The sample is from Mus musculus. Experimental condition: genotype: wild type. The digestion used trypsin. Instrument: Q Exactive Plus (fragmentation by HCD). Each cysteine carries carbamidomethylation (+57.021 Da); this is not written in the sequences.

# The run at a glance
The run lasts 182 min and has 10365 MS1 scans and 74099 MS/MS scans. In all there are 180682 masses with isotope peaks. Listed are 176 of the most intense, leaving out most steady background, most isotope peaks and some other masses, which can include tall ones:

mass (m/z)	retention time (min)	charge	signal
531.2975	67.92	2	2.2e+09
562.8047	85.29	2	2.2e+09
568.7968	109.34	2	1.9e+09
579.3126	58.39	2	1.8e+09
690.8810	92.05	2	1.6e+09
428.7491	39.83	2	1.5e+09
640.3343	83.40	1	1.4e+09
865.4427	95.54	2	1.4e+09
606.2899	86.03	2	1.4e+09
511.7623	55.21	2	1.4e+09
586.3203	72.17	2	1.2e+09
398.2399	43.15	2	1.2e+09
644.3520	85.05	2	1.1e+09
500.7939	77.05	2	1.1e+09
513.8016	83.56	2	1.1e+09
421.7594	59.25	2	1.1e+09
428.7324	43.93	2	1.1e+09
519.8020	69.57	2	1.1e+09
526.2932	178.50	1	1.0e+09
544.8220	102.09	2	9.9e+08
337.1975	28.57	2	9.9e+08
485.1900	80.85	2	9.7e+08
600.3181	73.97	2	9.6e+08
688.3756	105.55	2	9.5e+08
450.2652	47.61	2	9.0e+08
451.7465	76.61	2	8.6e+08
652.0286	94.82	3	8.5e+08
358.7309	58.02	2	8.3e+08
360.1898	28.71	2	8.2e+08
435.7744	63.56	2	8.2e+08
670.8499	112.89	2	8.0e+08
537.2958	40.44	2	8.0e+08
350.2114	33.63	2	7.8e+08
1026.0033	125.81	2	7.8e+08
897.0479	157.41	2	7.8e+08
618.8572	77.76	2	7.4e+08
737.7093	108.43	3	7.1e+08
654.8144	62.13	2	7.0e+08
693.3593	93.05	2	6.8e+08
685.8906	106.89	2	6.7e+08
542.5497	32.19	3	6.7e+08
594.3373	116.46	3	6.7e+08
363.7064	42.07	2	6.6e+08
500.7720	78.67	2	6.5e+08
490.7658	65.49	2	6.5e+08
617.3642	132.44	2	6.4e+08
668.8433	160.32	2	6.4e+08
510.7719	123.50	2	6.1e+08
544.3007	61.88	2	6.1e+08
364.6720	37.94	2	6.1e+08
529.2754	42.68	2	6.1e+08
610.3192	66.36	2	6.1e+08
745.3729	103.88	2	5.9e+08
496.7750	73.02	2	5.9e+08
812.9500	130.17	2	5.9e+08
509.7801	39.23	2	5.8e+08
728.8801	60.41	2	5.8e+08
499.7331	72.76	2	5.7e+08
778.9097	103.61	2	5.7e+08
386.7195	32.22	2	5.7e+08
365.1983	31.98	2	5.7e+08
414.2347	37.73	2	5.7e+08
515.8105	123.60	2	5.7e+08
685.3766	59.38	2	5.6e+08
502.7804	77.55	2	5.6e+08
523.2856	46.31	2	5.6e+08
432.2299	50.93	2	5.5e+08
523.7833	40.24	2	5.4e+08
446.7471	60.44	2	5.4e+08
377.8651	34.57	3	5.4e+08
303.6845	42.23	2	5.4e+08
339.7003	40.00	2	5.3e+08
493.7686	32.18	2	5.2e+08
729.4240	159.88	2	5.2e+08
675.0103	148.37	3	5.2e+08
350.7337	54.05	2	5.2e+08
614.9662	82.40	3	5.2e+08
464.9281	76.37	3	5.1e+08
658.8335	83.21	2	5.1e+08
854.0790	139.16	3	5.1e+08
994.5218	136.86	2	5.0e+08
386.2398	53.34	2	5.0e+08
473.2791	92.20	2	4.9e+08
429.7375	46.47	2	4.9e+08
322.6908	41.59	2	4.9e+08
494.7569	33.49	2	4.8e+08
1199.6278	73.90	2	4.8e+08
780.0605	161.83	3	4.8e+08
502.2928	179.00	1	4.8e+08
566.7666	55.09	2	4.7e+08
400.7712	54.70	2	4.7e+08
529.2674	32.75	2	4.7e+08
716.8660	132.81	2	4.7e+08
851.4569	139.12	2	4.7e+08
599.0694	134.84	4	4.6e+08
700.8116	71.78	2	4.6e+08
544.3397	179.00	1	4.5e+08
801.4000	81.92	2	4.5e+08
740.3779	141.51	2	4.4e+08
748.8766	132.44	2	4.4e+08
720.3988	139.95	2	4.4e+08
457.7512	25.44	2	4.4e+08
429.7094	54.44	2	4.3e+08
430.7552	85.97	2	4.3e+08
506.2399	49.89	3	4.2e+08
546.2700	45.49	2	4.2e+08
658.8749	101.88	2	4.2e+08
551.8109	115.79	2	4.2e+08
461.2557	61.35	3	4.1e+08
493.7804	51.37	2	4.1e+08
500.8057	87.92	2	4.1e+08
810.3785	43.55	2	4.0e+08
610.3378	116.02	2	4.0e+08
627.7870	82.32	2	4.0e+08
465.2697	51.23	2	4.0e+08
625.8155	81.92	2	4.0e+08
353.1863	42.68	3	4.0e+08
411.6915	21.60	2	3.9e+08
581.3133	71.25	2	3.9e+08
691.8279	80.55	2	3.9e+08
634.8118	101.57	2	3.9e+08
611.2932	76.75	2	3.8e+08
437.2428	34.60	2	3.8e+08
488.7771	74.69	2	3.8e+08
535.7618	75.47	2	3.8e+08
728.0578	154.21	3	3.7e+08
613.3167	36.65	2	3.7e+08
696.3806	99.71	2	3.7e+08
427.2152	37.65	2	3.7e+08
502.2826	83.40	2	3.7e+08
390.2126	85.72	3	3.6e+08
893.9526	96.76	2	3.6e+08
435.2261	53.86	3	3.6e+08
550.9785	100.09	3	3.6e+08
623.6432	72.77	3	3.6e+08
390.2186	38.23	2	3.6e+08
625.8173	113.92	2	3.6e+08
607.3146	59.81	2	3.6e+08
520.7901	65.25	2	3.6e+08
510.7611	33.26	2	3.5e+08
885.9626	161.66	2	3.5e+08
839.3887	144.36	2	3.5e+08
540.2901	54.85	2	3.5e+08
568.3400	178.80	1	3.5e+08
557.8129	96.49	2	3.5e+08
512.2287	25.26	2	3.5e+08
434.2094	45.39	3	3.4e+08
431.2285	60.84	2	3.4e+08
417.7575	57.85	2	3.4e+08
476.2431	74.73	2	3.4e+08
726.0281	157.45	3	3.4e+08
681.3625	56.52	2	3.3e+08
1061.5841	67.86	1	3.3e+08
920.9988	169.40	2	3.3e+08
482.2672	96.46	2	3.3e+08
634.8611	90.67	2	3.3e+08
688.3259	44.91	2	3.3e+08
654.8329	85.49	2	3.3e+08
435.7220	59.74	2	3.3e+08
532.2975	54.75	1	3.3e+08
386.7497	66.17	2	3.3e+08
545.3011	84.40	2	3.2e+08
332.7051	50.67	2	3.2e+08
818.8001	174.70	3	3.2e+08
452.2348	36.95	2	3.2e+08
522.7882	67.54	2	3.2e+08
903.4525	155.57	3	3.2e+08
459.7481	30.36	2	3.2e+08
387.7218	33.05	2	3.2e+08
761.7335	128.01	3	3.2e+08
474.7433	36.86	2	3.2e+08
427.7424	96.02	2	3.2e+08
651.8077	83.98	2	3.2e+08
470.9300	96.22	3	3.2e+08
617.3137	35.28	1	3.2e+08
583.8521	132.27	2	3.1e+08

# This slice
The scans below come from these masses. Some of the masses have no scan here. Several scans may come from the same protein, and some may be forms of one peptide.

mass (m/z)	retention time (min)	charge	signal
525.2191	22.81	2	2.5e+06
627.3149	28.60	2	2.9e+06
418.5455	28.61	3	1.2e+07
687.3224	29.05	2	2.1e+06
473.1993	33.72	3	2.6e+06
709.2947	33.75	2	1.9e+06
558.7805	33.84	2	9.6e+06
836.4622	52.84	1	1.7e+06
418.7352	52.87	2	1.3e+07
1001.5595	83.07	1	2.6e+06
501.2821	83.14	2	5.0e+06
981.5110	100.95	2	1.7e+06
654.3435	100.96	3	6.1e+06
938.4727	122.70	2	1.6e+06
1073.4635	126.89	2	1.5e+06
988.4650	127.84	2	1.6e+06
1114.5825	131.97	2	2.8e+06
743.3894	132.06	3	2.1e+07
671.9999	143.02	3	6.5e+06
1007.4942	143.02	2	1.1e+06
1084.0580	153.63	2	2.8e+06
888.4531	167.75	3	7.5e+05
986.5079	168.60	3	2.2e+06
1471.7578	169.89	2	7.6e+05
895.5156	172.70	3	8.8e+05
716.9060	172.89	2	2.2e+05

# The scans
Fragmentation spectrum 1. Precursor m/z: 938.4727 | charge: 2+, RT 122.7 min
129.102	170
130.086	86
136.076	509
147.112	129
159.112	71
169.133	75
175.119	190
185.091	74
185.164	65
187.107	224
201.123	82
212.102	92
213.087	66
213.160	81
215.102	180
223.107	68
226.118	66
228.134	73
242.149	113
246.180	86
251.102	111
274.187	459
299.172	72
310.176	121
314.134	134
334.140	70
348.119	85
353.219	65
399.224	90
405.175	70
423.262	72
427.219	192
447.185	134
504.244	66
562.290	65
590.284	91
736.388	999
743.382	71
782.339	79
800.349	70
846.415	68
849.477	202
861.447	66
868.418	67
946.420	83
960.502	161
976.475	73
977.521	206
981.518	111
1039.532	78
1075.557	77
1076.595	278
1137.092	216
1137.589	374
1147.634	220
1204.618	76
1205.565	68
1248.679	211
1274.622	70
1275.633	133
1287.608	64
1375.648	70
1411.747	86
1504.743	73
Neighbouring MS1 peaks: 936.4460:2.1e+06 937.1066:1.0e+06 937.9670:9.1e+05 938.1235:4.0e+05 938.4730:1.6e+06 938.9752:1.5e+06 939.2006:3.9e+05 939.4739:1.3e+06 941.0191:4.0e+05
Ranked matches: {"VN[Deamidated]YSYTAVQIPTDIYK": "98%"}
From: Voltage-dependent calcium channel subunit alpha-2/delta-2 (Cacna2d2, Q6PHS9)
Fragment ions: 129.10 [y1-H2O], 130.09 [y1-NH3], 136.08 [Imm-Y], 147.11 [y1], 187.11 [a2], 215.10 [b2], 223.11 [internal YS-CO], 228.13 [internal VQ], 242.15 [internal QI], 251.10 [internal YS], 299.17 [internal AVQ], 310.18 [y2], 314.13 [internal PTD], 423.26 [y3], 427.22 [internal IPTD], 447.19 [b4-H2O], 590.28 [internal PTDIY], 736.39 [y6], 782.34 [b7-H2O], 800.35 [b7], 849.48 [y7], 960.50 [y8-NH3], 977.52 [y8], 1076.60 [y9], 1147.63 [y10], 1248.68 [y11], 1411.75 [y12]

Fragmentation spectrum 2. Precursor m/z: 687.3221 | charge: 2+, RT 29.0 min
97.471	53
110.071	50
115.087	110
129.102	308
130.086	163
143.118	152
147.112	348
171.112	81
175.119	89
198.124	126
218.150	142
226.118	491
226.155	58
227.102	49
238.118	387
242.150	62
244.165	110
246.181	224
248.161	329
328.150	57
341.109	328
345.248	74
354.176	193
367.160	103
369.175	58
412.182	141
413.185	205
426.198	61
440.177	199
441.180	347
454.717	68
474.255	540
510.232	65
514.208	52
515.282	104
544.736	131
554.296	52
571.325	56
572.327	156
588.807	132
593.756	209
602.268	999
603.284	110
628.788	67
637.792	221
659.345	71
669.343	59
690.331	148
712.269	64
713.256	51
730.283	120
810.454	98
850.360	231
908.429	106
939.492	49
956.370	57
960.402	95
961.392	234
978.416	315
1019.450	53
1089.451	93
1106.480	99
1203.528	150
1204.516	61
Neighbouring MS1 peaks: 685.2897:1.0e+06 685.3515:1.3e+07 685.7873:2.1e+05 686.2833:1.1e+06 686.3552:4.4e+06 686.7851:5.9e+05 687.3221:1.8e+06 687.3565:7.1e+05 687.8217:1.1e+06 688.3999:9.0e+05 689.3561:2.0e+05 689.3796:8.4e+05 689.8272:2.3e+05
Ranked matches: {"VAPQQCSEPETK": "99%"}
From: Rab-like protein 6 (Rabl6, Q5U3K5)
Fragment ions: 129.10 [y1-H2O], 130.09 [y1-NH3], 143.12 [a2], 147.11 [y1], 171.11 [b2], 198.12 [internal PQ-CO], 226.12 [internal PQ], 227.10 [internal EP], 248.16 [y2], 328.15 [internal PET], 354.18 [internal PQQ], 474.26 [y4], 514.21 [internal PQQC], 544.74 [y9-H2O++], 593.76 [y10-NH3++], 602.27 [y10++], 637.79 [y11++], 690.33 [y6], 730.28 [internal PQQCSE], 850.36 [y7], 960.40 [y8-H2O], 961.39 [y8-NH3], 978.42 [y8], 1089.45 [y9-NH3], 1106.48 [y9], 1203.53 [y10]

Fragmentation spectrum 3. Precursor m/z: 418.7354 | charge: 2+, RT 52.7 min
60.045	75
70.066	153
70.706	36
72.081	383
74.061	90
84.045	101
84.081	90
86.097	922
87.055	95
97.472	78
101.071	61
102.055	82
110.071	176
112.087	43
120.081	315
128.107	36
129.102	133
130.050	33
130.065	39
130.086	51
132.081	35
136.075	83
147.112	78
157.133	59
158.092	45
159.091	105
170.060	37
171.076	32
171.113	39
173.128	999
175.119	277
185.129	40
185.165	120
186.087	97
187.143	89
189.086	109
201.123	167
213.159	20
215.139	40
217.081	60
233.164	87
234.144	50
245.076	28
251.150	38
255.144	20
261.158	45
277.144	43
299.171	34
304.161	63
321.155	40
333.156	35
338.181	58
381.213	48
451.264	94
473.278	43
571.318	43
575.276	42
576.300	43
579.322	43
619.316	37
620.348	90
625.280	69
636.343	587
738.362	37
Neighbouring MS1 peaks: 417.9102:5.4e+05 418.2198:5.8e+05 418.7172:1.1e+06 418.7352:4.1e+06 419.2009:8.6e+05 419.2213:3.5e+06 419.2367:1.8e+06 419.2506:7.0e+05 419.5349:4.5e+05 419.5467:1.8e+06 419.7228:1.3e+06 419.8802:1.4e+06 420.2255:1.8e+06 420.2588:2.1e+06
Ranked matches: {"SLGQIYR": "98%"}
From: Vesicular glutamate transporter 2 (Slc17a6, Q8BLE7) (or a close relative)
Fragment ions: 60.05 [a1], 84.05 [Imm-Q-NH3], 86.10 [Imm-L/I], 101.07 [Imm-Q], 112.09 [Imm-R-NH3], 136.08 [Imm-Y], 158.09 [y1-NH3], 171.11 [internal LG], 173.13 [a2], 175.12 [y1], 186.09 [internal GQ], 201.12 [b2], 299.17 [internal LGQ], 321.16 [y2-NH3], 338.18 [y2], 451.26 [y3], 579.32 [y4], 619.32 [y5-NH3], 636.34 [y5]

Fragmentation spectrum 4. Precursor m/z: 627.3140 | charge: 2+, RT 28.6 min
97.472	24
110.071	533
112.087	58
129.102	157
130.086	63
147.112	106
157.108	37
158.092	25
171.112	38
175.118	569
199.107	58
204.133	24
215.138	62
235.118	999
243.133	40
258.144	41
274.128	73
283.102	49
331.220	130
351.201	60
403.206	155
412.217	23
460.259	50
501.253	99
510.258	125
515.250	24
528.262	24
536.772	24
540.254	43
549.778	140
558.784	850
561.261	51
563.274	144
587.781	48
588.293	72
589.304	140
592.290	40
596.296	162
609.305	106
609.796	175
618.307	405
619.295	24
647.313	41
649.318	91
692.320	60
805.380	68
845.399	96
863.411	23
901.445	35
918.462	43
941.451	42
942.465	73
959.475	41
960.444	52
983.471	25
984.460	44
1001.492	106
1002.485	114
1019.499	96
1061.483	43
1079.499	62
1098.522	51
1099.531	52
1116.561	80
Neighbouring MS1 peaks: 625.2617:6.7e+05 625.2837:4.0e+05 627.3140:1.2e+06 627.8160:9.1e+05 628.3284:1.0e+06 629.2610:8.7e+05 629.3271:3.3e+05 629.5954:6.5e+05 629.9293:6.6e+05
Ranked matches: {"HPTITDEERR": "99%"}
From: Vesicular glutamate transporter 2 (Slc17a6, Q8BLE7)
Fragment ions: 110.07 [Imm-H], 112.09 [Imm-R-NH3], 157.11 [y1-H2O], 158.09 [y1-NH3], 171.11 [internal PT-CO], 175.12 [y1], 199.11 [internal PT], 215.14 [internal TI], 235.12 [b2], 331.22 [y2], 460.26 [y3], 501.25 [y8-H2O++], 510.26 [y8++], 528.26 [internal PTITD], 540.25 [b9++], 549.78 [y9-H2O++], 558.78 [y9++], 589.30 [y4], 618.31 [precursor-H2O++], 647.31 [b6-H2O], 805.38 [y6], 918.46 [y7], 1001.49 [y8-H2O], 1002.49 [y8-NH3], 1019.50 [y8], 1079.50 [b9], 1099.53 [y9-NH3], 1116.56 [y9]

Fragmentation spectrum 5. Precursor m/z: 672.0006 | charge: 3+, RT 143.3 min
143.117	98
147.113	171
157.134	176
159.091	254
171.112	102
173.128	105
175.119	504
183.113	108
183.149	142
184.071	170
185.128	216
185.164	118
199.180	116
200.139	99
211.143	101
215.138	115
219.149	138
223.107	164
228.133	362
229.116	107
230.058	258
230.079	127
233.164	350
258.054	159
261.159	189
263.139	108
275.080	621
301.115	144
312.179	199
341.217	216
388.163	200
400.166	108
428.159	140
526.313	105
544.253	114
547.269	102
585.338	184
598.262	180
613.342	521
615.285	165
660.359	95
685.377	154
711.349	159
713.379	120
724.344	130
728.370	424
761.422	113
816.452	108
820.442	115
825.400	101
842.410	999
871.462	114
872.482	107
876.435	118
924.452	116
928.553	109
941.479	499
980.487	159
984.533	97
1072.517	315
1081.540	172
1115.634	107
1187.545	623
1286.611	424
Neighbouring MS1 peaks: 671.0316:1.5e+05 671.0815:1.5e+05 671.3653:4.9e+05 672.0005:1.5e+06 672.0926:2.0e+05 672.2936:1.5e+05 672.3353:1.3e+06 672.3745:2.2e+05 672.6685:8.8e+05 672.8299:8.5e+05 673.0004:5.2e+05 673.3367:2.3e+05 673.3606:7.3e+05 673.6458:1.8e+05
Ranked matches: {"CNLGVAIVDMVNN[Deamidated]STIHR": "80%", "CNLGVAIVDMVN[Deamidated]NSTIHR": "20%"}
From: Vesicular glutamate transporter 2 (Slc17a6, Q8BLE7)
Fragment ions, assuming the first: 143.12 [internal LG-CO], 157.13 [internal AI-CO], 171.11 [internal LG], 175.12 [y1], 185.13 [internal AI], 200.14 [internal NL-CO], 215.14 [internal TI], 228.13 [internal NL], 230.08 [internal NN[Deamidated]], 258.05 [b2-NH3], 275.08 [b2], 312.18 [y2], 341.22 [internal LGVA], 388.16 [b3], 428.16 [b4-NH3], 526.31 [y4], 544.25 [b5], 598.26 [b6-NH3], 613.34 [y5], 615.29 [b6], 711.35 [b7-NH3], 728.37 [b7], 842.41 [y7], 924.45 [b9-H2O], 941.48 [y8], 1072.52 [y9], 1187.55 [y10], 1286.61 [b12]

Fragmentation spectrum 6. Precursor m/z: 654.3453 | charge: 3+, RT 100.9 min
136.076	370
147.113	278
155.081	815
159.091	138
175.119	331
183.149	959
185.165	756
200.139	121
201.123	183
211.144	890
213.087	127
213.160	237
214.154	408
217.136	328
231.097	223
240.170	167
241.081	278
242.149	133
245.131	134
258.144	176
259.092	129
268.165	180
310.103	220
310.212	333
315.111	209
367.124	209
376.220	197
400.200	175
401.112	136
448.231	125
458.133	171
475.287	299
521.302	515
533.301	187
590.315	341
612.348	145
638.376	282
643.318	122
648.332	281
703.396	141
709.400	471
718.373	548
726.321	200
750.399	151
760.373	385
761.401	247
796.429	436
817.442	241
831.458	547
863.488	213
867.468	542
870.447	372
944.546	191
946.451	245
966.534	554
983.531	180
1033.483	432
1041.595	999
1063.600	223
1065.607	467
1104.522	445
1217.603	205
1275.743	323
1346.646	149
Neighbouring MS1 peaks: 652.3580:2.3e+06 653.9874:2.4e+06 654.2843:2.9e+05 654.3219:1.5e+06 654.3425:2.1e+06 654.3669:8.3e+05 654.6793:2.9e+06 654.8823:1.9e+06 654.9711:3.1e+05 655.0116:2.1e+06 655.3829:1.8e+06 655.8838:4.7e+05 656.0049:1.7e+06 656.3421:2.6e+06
Ranked matches: {"EECGPLPIVVASPHGALSK": "99%"}
From: Small ribosomal subunit protein uS5m (Mrps5, Q99N87)
Fragment ions: 147.11 [y1], 201.12 [y4-NH3++], 231.10 [a2], 241.08 [b2-H2O], 242.15 [internal GAL], 258.14 [internal VAS], 259.09 [b2], 268.17 [internal GPL], 310.21 [internal PIV], 315.11 [internal CGP], 401.11 [b3-H2O], 458.13 [b4-H2O], 475.29 [y5], 533.30 [y11++], 612.35 [y6], 638.38 [y13++], 709.40 [y7], 796.43 [y8], 867.47 [y9], 966.53 [y10], 1065.61 [y11], 1275.74 [y13]

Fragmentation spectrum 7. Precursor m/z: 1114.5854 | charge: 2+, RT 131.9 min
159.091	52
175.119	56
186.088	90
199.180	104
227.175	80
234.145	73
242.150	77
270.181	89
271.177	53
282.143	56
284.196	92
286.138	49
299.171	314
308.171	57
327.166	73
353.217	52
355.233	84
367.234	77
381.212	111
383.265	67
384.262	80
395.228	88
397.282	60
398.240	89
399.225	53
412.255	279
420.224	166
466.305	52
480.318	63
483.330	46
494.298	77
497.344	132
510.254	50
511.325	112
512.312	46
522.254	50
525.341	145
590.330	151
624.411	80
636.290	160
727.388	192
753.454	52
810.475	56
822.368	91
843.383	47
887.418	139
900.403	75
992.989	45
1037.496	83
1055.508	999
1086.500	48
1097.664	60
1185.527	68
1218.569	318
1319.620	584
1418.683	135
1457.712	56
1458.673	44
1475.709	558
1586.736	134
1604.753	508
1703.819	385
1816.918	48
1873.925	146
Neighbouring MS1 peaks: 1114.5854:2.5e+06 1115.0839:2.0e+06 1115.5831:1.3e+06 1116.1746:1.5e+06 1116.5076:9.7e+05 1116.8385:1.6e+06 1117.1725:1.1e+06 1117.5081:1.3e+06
Ranked matches: {"ILQGLVEGVTYPACHGIWSK": "99%"}
From: Vesicular glutamate transporter 2 (Slc17a6, Q8BLE7) (or a close relative)
Fragment ions: 159.09 [Imm-W], 186.09 [internal QG], 199.18 [a2], 227.18 [b2], 234.15 [y2], 242.15 [internal LQ], 270.18 [internal GLV], 286.14 [internal VEG], 299.17 [internal LQG], 308.17 [internal HGI], 355.23 [b3], 384.26 [a4], 395.23 [b4-NH3], 398.24 [internal QGLV], 399.23 [internal GLVE], 412.26 [b4], 420.22 [y3], 497.34 [a5], 525.34 [b5], 590.33 [y5], 624.41 [b6], 636.29 [internal PACHGI], 727.39 [y6], 753.45 [b7], 810.48 [b8], 887.42 [y7], 992.99 [y18-NH3++], 1037.50 [y9-H2O], 1055.51 [y9], 1218.57 [y10], 1319.62 [y11], 1418.68 [y12], 1458.67 [y13-NH3], 1475.71 [y13], 1586.74 [y14-H2O], 1604.75 [y14], 1703.82 [y15], 1816.92 [y16], 1873.93 [y17]

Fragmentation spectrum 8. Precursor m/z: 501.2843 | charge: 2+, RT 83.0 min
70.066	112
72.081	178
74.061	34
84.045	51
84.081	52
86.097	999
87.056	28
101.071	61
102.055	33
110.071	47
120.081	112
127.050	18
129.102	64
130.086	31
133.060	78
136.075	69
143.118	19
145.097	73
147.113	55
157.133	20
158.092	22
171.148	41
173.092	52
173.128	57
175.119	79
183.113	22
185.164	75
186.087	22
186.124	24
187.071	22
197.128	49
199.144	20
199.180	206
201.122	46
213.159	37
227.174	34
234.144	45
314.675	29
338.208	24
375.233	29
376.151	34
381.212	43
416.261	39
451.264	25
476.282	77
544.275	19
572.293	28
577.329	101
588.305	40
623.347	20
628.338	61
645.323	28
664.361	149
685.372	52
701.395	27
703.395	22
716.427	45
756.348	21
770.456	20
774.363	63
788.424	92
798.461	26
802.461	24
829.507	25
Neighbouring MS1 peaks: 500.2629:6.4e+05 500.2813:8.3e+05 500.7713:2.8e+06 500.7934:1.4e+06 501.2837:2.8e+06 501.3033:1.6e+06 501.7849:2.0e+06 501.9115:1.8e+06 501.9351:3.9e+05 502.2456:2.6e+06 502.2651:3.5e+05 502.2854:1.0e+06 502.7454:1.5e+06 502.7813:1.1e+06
Ranked matches: {"[Gln->pyro-Glu]-QILSTTTVR": "99%"}
From: Vesicular glutamate transporter 2 (Slc17a6, Q8BLE7)
Fragment ions: 72.08 [Imm-V], 74.06 [Imm-T], 84.05 [a1], 86.10 [Imm-L/I], 101.07 [Imm-Q], 158.09 [y1-NH3], 173.13 [internal LS-CO], 175.12 [y1], 183.11 [internal LS-H2O], 197.13 [a2], 201.12 [internal LS], 338.21 [b3], 375.23 [y3], 476.28 [y4], 577.33 [y5], 664.36 [y6]
Probable co-eluting peptide: LIETYFSK/2 at m/z 500.77, with 147.11 [y1], 227.17 [b2], 234.14 [y2], 381.21 [y3], 544.28 [y4], 645.32 [y5], 774.36 [y6]

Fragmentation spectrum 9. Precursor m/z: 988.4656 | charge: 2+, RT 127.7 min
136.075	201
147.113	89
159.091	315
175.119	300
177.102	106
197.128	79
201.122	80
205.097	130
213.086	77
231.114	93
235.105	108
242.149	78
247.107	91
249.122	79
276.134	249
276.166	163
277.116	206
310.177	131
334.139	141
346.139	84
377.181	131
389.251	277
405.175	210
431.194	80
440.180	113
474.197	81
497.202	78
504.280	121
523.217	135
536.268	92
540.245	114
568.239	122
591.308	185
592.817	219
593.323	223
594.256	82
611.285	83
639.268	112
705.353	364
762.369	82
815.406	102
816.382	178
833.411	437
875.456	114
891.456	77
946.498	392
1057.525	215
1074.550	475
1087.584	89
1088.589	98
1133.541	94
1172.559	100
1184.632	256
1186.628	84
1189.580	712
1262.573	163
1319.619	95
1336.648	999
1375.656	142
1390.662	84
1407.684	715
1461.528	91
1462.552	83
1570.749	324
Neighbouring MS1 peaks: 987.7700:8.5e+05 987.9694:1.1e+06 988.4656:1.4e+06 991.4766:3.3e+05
Ranked matches: {"AGFEYAFDQLQNSN[Deamidated]ITR at M+1": "75%", "something else": "25%"}
From: Voltage-dependent calcium channel subunit alpha-2/delta-2 (Cacna2d2, Q6PHS9), if the peptide is right
Fragment ions: 136.08 [Imm-Y], 175.12 [y1], 177.10 [internal GF-CO], 205.10 [internal GF], 235.11 [internal YA], 242.15 [internal QL], 249.12 [internal FE-CO], 276.13 [b3], 276.17 [y2], 277.12 [internal FE], 334.14 [internal GFE], 377.18 [a4], 389.25 [y3], 405.18 [b4], 440.18 [internal FEY], 497.20 [internal GFEY], 504.28 [y4], 540.25 [a5], 568.24 [b5], 591.31 [y5], 705.35 [y6], 815.41 [y7-H2O], 816.38 [y7-NH3], 833.41 [y7], 946.50 [y8], 1057.53 [y9-NH3], 1074.55 [y9], 1172.56 [y10-NH3], 1189.58 [y10], 1319.62 [y11-NH3], 1336.65 [y11], 1390.66 [y12-NH3], 1407.68 [y12], 1570.75 [y13]

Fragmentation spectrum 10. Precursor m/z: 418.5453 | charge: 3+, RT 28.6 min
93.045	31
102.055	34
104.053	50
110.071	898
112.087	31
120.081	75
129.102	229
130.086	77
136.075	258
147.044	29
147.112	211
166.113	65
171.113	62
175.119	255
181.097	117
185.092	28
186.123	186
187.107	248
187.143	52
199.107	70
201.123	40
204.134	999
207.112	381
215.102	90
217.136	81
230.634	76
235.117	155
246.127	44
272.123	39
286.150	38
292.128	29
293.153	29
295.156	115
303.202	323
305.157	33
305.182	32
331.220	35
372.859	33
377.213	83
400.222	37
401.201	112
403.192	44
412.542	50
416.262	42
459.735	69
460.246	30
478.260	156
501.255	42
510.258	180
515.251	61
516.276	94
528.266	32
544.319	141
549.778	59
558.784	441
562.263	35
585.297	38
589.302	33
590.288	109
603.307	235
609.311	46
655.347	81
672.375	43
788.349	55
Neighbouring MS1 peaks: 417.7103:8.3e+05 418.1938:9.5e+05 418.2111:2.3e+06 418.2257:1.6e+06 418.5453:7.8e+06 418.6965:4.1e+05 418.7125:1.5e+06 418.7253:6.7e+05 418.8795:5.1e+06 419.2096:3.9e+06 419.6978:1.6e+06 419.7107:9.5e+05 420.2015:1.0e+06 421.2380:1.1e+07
The same neutral mass as scan 4, in a different charge state and at about the same time. Recurring here: scan 4's b2, y1, y2, y4, y8++ and y9++.
Ranked matches: {"HPTITDEERR": "99%"}
From: Vesicular glutamate transporter 2 (Slc17a6, Q8BLE7)
Fragment ions: 102.06 [Imm-E], 110.07 [Imm-H], 112.09 [Imm-R-NH3], 166.11 [y2++], 175.12 [y1], 230.63 [y3++], 235.12 [b2], 286.15 [y4-H2O++], 295.16 [y4++], 331.22 [y2], 372.86 [y9+++], 403.19 [y6++], 412.54 [precursor-H2O+++], 459.74 [y7++], 501.26 [y8-H2O++], 510.26 [y8++], 528.27 [internal PTITD], 549.78 [y9-H2O++], 558.78 [y9++], 589.30 [y4], 788.35 [y6-NH3]

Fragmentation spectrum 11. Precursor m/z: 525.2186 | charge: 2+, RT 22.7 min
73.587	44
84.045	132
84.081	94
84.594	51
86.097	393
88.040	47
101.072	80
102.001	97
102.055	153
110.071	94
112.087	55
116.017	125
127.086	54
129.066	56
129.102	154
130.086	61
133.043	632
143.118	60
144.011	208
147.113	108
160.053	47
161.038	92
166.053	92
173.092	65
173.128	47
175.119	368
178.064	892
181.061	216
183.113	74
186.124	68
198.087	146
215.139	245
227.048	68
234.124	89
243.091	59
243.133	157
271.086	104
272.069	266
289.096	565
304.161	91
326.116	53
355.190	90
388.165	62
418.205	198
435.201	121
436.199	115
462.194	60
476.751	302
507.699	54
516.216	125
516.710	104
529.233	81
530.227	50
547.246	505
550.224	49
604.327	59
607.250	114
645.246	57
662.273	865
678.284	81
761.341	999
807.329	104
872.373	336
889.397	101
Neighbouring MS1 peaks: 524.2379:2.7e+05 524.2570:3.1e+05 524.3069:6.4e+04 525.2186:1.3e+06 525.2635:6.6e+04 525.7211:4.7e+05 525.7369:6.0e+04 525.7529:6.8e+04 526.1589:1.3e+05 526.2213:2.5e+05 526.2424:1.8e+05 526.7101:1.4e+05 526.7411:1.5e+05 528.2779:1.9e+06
Ranked matches: {"CQVDENER": "99%"}
From: Isoform 2 of Sodium/potassium/calcium exchanger 2 (Slc24a2, Q8BUN9-2) (or a close relative)
Fragment ions: 84.05 [Imm-E-H2O], 88.04 [Imm-D], 101.07 [Imm-Q], 102.06 [Imm-E], 112.09 [Imm-R-NH3], 133.04 [a1], 175.12 [y1], 271.09 [b2-H2O], 272.07 [b2-NH3], 289.10 [b2], 304.16 [y2], 388.17 [b3], 418.21 [y3], 436.20 [y7-H2O++], 516.22 [precursor-H2O++], 516.71 [precursor-NH3++], 529.23 [y4-H2O], 547.25 [y4], 645.25 [y5-NH3], 662.27 [y5], 761.34 [y6], 872.37 [y7-NH3], 889.40 [y7]
Probable co-eluting peptide: LEEAGDGCAK/2 at m/z 525.23, with 147.11 [y1], 243.13 [b2], 435.20 [y4], 550.22 [y5], 607.25 [y6], 678.28 [y7], 807.33 [y8]

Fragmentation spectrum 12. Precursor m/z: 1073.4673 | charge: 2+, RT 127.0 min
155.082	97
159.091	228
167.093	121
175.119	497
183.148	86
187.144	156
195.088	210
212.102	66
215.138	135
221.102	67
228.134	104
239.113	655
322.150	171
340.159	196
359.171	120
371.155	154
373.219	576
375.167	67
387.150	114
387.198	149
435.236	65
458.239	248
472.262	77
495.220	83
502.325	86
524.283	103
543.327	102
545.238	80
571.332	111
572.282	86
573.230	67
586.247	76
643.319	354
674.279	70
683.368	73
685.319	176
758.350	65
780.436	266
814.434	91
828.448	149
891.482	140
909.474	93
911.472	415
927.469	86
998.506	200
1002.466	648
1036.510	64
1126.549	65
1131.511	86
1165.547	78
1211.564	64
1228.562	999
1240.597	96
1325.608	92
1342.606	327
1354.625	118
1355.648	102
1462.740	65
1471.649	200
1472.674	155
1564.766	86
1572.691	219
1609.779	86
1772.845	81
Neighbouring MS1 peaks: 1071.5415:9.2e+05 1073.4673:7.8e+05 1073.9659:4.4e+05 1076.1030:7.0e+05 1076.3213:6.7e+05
Ranked matches: {"AAEDWTENPEPFN[Deamidated]ASFYR at M+1": "65%", "something else": "35%"}
From: Voltage-dependent calcium channel subunit alpha-2/delta-2 (Cacna2d2, Q6PHS9), if the peptide is right
Fragment ions: 159.09 [Imm-W], 175.12 [y1], 387.15 [b4], 545.24 [a5], 572.28 [y4], 573.23 [b5], 586.25 [internal PEPFN[Deamidated]], 643.32 [y5], 674.28 [b6], 758.35 [y6], 1002.47 [y8], 1131.51 [y9], 1228.56 [y10], 1342.61 [y11], 1471.65 [y12], 1572.69 [y13]

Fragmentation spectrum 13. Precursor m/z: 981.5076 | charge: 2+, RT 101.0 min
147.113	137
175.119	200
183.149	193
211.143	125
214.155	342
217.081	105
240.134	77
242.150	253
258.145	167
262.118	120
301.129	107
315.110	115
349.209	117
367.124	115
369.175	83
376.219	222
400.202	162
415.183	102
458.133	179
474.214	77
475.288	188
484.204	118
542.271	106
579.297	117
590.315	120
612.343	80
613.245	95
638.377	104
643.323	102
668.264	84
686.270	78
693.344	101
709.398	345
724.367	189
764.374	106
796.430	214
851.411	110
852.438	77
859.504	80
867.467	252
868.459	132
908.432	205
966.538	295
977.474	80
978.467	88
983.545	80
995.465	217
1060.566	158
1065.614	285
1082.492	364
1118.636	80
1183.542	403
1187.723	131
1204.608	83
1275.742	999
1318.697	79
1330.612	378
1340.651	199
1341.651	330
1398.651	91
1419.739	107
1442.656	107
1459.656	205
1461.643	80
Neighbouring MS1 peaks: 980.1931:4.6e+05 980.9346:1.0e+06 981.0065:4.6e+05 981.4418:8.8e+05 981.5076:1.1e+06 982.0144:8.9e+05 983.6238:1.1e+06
Ranked matches: {"EECGPLPIVVASPHGALSK at M+1": "99%"}
From: Small ribosomal subunit protein uS5m (Mrps5, Q99N87)
Fragment ions: 147.11 [y1], 240.13 [internal VAS-H2O], 242.15 [internal GAL], 258.15 [internal VAS], 315.11 [internal CGP], 458.13 [b4-H2O], 475.29 [y5], 612.34 [y6], 638.38 [y13++], 668.26 [b6-H2O], 709.40 [y7], 796.43 [y8], 867.47 [y9], 966.54 [y10], 977.47 [b9-H2O], 1065.61 [y11], 1275.74 [y13]

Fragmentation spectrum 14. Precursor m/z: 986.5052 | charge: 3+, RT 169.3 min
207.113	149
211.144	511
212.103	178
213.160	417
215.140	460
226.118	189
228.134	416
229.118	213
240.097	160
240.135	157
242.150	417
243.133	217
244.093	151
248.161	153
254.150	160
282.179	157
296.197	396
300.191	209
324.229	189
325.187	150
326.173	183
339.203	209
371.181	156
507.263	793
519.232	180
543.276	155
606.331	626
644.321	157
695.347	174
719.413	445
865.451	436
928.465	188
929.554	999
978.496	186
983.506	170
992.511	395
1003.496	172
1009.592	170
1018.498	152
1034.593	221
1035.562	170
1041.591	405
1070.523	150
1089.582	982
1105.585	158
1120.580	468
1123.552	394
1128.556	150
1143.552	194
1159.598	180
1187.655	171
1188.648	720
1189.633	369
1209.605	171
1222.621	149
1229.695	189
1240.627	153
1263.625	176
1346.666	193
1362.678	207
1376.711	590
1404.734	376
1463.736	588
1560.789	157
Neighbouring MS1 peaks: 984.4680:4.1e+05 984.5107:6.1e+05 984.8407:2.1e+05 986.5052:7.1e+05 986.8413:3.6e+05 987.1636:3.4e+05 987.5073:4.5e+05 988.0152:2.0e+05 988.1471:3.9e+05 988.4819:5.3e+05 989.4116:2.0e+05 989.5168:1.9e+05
Ranked matches: {"YASILM[Oxidation]GISNGVGTLSGMVCPIIVGAMTK at M+1": "85%", "YASILM[Oxidation]GISDGVGTLSGMVCPIIVGAMTK": "5%"}
From: Vesicular glutamate transporter 1 (Slc17a7, Q3TXX4) (or a close relative)
Fragment ions, assuming the first: 207.11 [a2], 228.13 [internal VGA], 248.16 [y2], 324.23 [internal PII], 507.26 [y5], 606.33 [y6], 695.35 [b6], 719.41 [y7], 865.45 [b8], 929.55 [y9], 1089.58 [y10], 1123.55 [b11], 1188.65 [y11], 1222.62 [b12], 1362.68 [b14-H2O], 1376.71 [y13], 1463.74 [y14]

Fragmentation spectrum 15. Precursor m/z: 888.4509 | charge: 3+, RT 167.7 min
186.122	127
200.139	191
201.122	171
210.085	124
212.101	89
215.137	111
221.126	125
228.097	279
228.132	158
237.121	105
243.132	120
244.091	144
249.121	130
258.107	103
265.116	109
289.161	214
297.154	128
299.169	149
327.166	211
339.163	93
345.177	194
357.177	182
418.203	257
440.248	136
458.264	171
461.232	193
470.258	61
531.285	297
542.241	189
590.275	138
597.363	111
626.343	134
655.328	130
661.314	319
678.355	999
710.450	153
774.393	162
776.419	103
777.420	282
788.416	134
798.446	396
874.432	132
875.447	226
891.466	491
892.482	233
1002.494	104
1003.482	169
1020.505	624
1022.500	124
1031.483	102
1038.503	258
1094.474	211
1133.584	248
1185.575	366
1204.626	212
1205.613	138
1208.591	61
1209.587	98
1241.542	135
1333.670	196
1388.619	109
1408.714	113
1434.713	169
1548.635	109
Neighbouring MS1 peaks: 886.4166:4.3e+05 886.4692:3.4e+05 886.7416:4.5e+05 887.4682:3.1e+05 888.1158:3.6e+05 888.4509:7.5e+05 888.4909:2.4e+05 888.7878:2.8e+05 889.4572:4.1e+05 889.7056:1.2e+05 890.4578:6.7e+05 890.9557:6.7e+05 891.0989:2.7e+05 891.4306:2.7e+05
Ranked matches: {"GSTVILN[Deamidated]ELNWTEALENVFIENR at M+1": "50%", "GSTVILNELN[Deamidated]WTEALENVFIENR at M+1": "35%", "something else": "15%"}
From: Voltage-dependent calcium channel subunit alpha-2/delta-2 (Cacna2d2, Q6PHS9)
Fragment ions, assuming the first: 200.14 [internal LN-CO], 201.12 [internal TV], 215.14 [internal EL-CO], 228.10 [b3-H2O], 228.13 [internal LN], 243.13 [internal EL], 244.09 [internal EN], 289.16 [y2], 327.17 [b4-H2O], 339.16 [internal ELN-H2O], 345.18 [b4], 357.18 [internal ELN], 418.20 [y3], 440.25 [b5-H2O], 458.26 [b5], 531.29 [y4], 678.36 [y5], 777.42 [y6], 874.43 [y7-NH3], 891.47 [y7], 1002.49 [y8-H2O], 1003.48 [y8-NH3], 1020.51 [y8], 1133.58 [y9], 1204.63 [y10], 1333.67 [y11], 1434.71 [y12]

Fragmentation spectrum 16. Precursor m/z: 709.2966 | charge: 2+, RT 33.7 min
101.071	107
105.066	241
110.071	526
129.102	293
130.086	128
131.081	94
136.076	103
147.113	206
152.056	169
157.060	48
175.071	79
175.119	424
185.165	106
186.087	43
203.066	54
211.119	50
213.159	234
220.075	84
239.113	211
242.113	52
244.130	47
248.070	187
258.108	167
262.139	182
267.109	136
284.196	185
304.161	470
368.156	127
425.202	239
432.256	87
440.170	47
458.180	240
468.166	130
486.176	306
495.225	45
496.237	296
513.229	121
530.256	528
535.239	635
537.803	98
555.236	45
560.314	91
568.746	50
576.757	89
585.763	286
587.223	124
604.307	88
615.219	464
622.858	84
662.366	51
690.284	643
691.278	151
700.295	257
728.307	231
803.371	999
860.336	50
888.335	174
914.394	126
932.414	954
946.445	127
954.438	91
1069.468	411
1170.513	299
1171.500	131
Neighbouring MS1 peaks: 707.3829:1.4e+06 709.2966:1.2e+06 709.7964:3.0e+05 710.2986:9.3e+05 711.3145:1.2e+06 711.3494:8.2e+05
Ranked matches: {"SCTHELCPEER": "99%"}
From: Nck-associated protein 1 (Nckap1, P28660)
Fragment ions: 110.07 [Imm-H], 175.12 [y1], 211.12 [internal TH-CO], 220.08 [a2], 239.11 [internal TH], 248.07 [b2], 267.11 [internal HE], 304.16 [y2], 368.16 [internal THE], 458.18 [a4], 468.17 [b4-H2O], 486.18 [b4], 513.23 [y4-NH3], 530.26 [y4], 535.24 [y8++], 576.76 [y9-H2O++], 585.76 [y9++], 587.22 [a5], 615.22 [b5], 690.28 [y5], 700.30 [precursor-H2O++], 728.31 [b6], 803.37 [y6], 860.34 [a7], 888.34 [b7], 932.41 [y7], 1069.47 [y8], 1170.51 [y9]

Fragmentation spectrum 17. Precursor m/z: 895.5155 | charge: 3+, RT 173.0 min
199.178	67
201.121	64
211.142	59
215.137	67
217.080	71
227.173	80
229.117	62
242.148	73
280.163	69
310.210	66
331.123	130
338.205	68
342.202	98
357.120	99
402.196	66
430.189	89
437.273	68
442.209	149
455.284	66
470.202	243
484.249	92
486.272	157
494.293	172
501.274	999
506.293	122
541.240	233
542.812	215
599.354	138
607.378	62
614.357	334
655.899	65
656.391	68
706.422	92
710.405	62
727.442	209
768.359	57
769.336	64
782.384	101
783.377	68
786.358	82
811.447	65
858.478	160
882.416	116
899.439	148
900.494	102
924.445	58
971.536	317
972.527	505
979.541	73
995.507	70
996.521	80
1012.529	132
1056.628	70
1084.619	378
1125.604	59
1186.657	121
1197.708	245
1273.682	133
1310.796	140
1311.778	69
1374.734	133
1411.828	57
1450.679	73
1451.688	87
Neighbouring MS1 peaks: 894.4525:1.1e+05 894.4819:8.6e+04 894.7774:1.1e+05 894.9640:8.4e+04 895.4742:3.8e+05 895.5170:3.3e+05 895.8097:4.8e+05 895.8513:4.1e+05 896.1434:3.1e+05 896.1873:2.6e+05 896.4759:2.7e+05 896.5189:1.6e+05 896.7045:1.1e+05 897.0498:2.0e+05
Ranked matches: {"LAANRVFGAAILLTSTLNMLIPSAAR": "90%"}
From: Vesicular glutamate transporter 2 (Slc17a6, Q8BLE7)
Fragment ions: 199.18 [internal IL-CO], 211.14 [internal IP], 215.14 [internal LT], 227.17 [internal IL], 484.25 [y5-NH3], 486.27 [b10++], 501.27 [y5], 542.81 [b11++], 599.35 [b12++], 614.36 [y6], 655.90 [b13++], 706.42 [b14++], 710.41 [y7-NH3], 727.44 [y7], 811.45 [b8-H2O], 858.48 [y8], 900.49 [b9], 971.54 [b10], 972.53 [y9], 979.54 [b19++], 1056.63 [a11], 1084.62 [b11], 1186.66 [y11], 1197.71 [b12], 1273.68 [y12], 1310.80 [b13], 1374.73 [y13], 1411.83 [b14]

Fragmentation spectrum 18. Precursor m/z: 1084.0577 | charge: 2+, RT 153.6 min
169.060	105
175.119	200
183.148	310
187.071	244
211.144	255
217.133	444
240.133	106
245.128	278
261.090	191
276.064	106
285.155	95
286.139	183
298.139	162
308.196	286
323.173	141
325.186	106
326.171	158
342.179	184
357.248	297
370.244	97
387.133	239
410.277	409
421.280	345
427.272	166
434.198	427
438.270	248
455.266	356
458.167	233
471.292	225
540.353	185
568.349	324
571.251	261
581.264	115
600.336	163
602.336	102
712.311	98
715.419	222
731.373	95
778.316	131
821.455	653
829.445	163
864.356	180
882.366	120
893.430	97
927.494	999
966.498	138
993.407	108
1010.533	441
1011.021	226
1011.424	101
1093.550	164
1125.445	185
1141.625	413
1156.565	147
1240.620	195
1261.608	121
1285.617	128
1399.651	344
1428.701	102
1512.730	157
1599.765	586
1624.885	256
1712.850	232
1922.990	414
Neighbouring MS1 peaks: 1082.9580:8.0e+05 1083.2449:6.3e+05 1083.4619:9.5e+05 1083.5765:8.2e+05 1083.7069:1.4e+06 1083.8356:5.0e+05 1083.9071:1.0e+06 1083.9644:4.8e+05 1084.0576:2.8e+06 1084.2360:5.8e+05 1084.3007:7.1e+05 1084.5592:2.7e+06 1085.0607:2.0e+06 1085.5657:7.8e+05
Ranked matches: {"FPPLISINENDPDLMNPIK": "99%"}
From: NADH-ubiquinone oxidoreductase chain 5 (Mtnd5, P03921)
Fragment ions: 183.15 [internal PL-CO], 211.14 [internal PL], 217.13 [a2], 245.13 [b2], 308.20 [internal PPL], 325.19 [internal NPI], 326.17 [internal PDL], 342.18 [b3], 357.25 [y3], 421.28 [internal PPLI], 427.27 [a4], 455.27 [b4], 471.29 [y4], 540.35 [a5], 568.35 [b5], 571.25 [internal PDLMN], 602.34 [y5], 715.42 [y6], 927.49 [y8], 1010.53 [y18++], 1156.57 [y10], 1240.62 [b11], 1285.62 [y11], 1399.65 [y12], 1512.73 [y13], 1599.77 [y14], 1712.85 [y15], 1922.99 [y17]

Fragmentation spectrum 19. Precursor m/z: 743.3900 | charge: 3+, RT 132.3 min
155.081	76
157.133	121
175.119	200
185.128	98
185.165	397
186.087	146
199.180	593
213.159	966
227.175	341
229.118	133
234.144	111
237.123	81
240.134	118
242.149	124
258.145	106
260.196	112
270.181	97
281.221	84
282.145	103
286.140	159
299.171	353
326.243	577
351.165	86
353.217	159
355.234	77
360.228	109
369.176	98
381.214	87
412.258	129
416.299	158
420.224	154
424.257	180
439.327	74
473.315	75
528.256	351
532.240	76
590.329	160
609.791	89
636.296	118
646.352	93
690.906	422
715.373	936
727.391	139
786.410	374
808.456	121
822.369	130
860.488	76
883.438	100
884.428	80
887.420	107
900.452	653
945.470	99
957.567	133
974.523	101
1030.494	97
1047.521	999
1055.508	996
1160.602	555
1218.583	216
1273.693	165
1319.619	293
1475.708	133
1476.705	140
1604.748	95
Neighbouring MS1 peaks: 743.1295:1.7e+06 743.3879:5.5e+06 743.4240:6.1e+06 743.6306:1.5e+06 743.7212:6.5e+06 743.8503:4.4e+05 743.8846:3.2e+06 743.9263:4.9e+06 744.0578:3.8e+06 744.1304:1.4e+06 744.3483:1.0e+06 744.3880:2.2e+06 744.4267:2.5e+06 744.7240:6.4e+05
Same neutral mass as scan 7, at another charge and at about the same time. The peaks in common include scan 7's y5, y6, y7, y9, y10, y11, y13 and y14.
Ranked matches: {"ILQGLVEGVTYPACHGIWSK": "99%"}
From: Vesicular glutamate transporter 2 (Slc17a6, Q8BLE7) (or a close relative)
Fragment ions: 199.18 [a2], 227.18 [b2], 234.14 [y2], 240.13 [internal GVT-H2O], 258.15 [internal GVT], 270.18 [internal GLV], 286.14 [internal VEG], 299.17 [internal LQG], 355.23 [b3], 412.26 [b4], 420.22 [y3], 528.26 [y9++], 590.33 [y5], 609.79 [y10++], 636.30 [internal PACHGI], 727.39 [y6], 887.42 [y7], 900.45 [y16-NH3++], 1055.51 [y9], 1218.58 [y10], 1319.62 [y11], 1475.71 [y13], 1476.71 [y13 M+1], 1604.75 [y14]

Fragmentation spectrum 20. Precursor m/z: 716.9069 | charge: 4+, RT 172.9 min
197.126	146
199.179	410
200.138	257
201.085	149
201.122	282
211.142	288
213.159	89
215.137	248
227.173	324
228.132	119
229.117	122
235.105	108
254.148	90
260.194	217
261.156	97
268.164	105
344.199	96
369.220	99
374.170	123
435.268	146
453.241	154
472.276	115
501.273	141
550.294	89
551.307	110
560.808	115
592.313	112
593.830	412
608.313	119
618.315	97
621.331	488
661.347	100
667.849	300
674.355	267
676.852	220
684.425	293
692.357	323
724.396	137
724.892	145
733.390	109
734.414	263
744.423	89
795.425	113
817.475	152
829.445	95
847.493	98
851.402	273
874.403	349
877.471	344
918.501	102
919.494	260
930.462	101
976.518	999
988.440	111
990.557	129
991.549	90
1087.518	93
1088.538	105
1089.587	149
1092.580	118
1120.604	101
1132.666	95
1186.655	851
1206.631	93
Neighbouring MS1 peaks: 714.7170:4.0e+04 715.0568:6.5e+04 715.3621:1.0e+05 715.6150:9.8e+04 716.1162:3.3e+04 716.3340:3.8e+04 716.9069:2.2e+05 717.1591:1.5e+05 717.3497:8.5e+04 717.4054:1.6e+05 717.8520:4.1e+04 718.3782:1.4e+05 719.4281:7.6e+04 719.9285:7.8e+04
Ranked matches: {"VGM[Oxidation]LSAVPHLVMTIIVPIGGQIADFLR at M+1": "90%"}
From: Vesicular glutamate transporter 2 (Slc17a6, Q8BLE7)
Fragment ions: 228.13 [internal IGG], 268.16 [internal AVP], 344.20 [internal LVM], 435.27 [y3], 453.24 [internal PIGGQ], 550.29 [y4], 560.81 [b11++], 593.83 [y11++], 621.33 [y5], 667.85 [b13-H2O++], 674.36 [b7], 676.85 [b13++], 724.40 [b14-H2O++], 724.89 [b14-H2O++ M+1], 733.39 [b14++], 734.41 [y6], 919.49 [y8], 976.52 [y9], 1089.59 [y10], 1120.60 [b11], 1186.66 [y11], 1206.63 [b24-NH3++]

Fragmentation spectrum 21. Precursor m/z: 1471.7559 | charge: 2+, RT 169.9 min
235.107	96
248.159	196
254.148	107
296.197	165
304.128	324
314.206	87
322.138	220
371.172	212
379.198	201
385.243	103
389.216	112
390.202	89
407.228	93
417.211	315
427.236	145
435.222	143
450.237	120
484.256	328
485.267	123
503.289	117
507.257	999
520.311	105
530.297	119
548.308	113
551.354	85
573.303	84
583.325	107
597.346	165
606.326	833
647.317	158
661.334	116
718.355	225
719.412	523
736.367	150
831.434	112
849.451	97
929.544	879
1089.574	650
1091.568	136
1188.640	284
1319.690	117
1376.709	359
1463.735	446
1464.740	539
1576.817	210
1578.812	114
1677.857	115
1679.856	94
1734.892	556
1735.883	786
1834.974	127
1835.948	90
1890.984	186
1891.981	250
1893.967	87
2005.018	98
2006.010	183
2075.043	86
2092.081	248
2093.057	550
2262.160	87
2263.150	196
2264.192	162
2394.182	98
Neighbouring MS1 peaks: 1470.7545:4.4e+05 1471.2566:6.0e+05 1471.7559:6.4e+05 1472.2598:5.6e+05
Ranked matches: {"YASILMGISDGVGTLSGMVCPIIVGAMTK at M+1": "99%"}
From: Vesicular glutamate transporter 2 (Slc17a6, Q8BLE7)
Fragment ions: 235.11 [b2], 248.16 [y2], 296.20 [internal SIL-H2O], 304.13 [b3-H2O], 314.21 [internal SIL], 322.14 [b3], 371.17 [internal CPI], 379.20 [y3], 385.24 [internal ASIL], 407.23 [a4], 417.21 [b4-H2O], 435.22 [b4], 450.24 [y4], 484.26 [internal CPII], 507.26 [y5], 520.31 [a5], 530.30 [b5-H2O], 548.31 [b5], 551.35 [internal PIIVGA], 606.33 [y6], 661.33 [b6-H2O], 718.36 [b7-H2O], 719.41 [y7], 736.37 [b7], 831.43 [b8-H2O], 849.45 [b8], 929.54 [y9], 1089.57 [y10], 1188.64 [y11], 1319.69 [y12], 1376.71 [y13], 1463.74 [y14], 1464.74 [y14 M+1], 1576.82 [y15], 1677.86 [y16], 1734.89 [y17], 1735.88 [y17 M+1], 1890.98 [y19], 1891.98 [y19 M+1], 2006.01 [y20], 2075.04 [y21-H2O], 2093.06 [y21], 2263.15 [y23], 2394.18 [y24]

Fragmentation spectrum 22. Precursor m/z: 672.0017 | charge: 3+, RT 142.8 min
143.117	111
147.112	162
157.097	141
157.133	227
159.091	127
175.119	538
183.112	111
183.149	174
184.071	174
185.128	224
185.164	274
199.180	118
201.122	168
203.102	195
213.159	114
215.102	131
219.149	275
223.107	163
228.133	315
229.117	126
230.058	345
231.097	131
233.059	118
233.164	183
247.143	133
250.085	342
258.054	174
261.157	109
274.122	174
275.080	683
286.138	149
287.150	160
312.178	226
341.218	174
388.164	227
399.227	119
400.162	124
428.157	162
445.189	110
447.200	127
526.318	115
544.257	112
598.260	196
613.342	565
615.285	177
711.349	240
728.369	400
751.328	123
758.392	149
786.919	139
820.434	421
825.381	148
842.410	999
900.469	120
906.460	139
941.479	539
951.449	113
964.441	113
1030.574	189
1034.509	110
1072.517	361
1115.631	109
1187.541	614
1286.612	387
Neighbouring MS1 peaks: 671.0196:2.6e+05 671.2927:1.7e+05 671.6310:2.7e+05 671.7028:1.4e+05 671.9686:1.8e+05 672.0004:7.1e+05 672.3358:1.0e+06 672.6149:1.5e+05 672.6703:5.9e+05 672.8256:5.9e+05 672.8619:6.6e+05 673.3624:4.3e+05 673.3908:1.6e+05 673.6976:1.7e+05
Ranked matches: {"CNLGVAIVDMVNN[Deamidated]STIHR": "90%", "CNLGVAIVDMVN[Deamidated]NSTIHR": "10%"}
From: Vesicular glutamate transporter 2 (Slc17a6, Q8BLE7)
Fragment ions, assuming the first: 157.10 [internal GV], 157.13 [internal AI-CO], 175.12 [y1], 185.13 [internal AI], 185.16 [internal IV-CO], 213.16 [internal IV], 215.10 [internal VD], 228.13 [internal NL], 258.05 [b2-NH3], 275.08 [b2], 312.18 [y2], 341.22 [internal LGVA], 388.16 [b3], 428.16 [b4-NH3], 445.19 [b4], 544.26 [b5], 598.26 [b6-NH3], 613.34 [y5], 615.29 [b6], 711.35 [b7-NH3], 728.37 [b7], 825.38 [y7-NH3], 842.41 [y7], 941.48 [y8], 1072.52 [y9], 1187.54 [y10], 1286.61 [b12]

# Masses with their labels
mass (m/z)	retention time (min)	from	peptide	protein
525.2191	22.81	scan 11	CQVDENER	Slc24a2 (or a close relative)
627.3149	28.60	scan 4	HPTITDEERR	Slc17a6
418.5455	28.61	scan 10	HPTITDEERR	Slc17a6
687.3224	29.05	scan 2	VAPQQCSEPETK	Rabl6
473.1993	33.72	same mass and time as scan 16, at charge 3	SCTHELCPEER	Nckap1
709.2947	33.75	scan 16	SCTHELCPEER	Nckap1
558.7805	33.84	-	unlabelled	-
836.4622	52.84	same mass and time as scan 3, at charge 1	SLGQIYR	Slc17a6 (or a close relative)
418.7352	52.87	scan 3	SLGQIYR	Slc17a6 (or a close relative)
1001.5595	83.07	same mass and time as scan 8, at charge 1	[Gln->pyro-Glu]-QILSTTTVR	Slc17a6
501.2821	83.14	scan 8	[Gln->pyro-Glu]-QILSTTTVR	Slc17a6
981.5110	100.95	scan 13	EECGPLPIVVASPHGALSK at M+1	Mrps5
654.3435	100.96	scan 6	EECGPLPIVVASPHGALSK	Mrps5
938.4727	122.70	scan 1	VN[Deamidated]YSYTAVQIPTDIYK	Cacna2d2
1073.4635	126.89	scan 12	AAEDWTENPEPFN[Deamidated]ASFYR at M+1 (uncertain)	Cacna2d2, if the peptide is right
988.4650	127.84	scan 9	AGFEYAFDQLQNSN[Deamidated]ITR at M+1 (uncertain)	Cacna2d2, if the peptide is right
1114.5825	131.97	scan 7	ILQGLVEGVTYPACHGIWSK	Slc17a6 (or a close relative)
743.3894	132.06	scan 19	ILQGLVEGVTYPACHGIWSK	Slc17a6 (or a close relative)
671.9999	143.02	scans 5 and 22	CNLGVAIVDMVNN[Deamidated]STIHR (site uncertain)	Slc17a6
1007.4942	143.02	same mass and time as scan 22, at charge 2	CNLGVAIVDMVNN[Deamidated]STIHR (site uncertain)	Slc17a6
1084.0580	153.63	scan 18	FPPLISINENDPDLMNPIK	Mtnd5
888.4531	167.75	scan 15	GSTVILN[Deamidated]ELNWTEALENVFIENR at M+1 (uncertain)	Cacna2d2
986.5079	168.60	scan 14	YASILM[Oxidation]GISNGVGTLSGMVCPIIVGAMTK at M+1	Slc17a7 (or a close relative)
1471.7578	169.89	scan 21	YASILMGISDGVGTLSGMVCPIIVGAMTK at M+1	Slc17a6
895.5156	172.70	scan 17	LAANRVFGAAILLTSTLNMLIPSAAR	Slc17a6
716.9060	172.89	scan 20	VGM[Oxidation]LSAVPHLVMTIIVPIGGQIADFLR at M+1	Slc17a6

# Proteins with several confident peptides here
- Scans 1 and 15: 2 peptides of Voltage-dependent calcium channel subunit alpha-2/delta-2 (Cacna2d2, Q6PHS9). These scans cover residues 204-242 of its 1154 residues. Scans 9 and 12 may belong here too.
- Scans 3, 4, 5, 7, 8, 10, 17, 19, 20, 21 and 22: 8 peptides of Vesicular glutamate transporter 2 (Slc17a6, Q8BLE7). These scans cover residues 23-29, 89-106, 149-174, 185-204, 271-280, 348-374, 377-385 and 441-469 of its 582 residues. 2 of the peptides could also come from a close relative.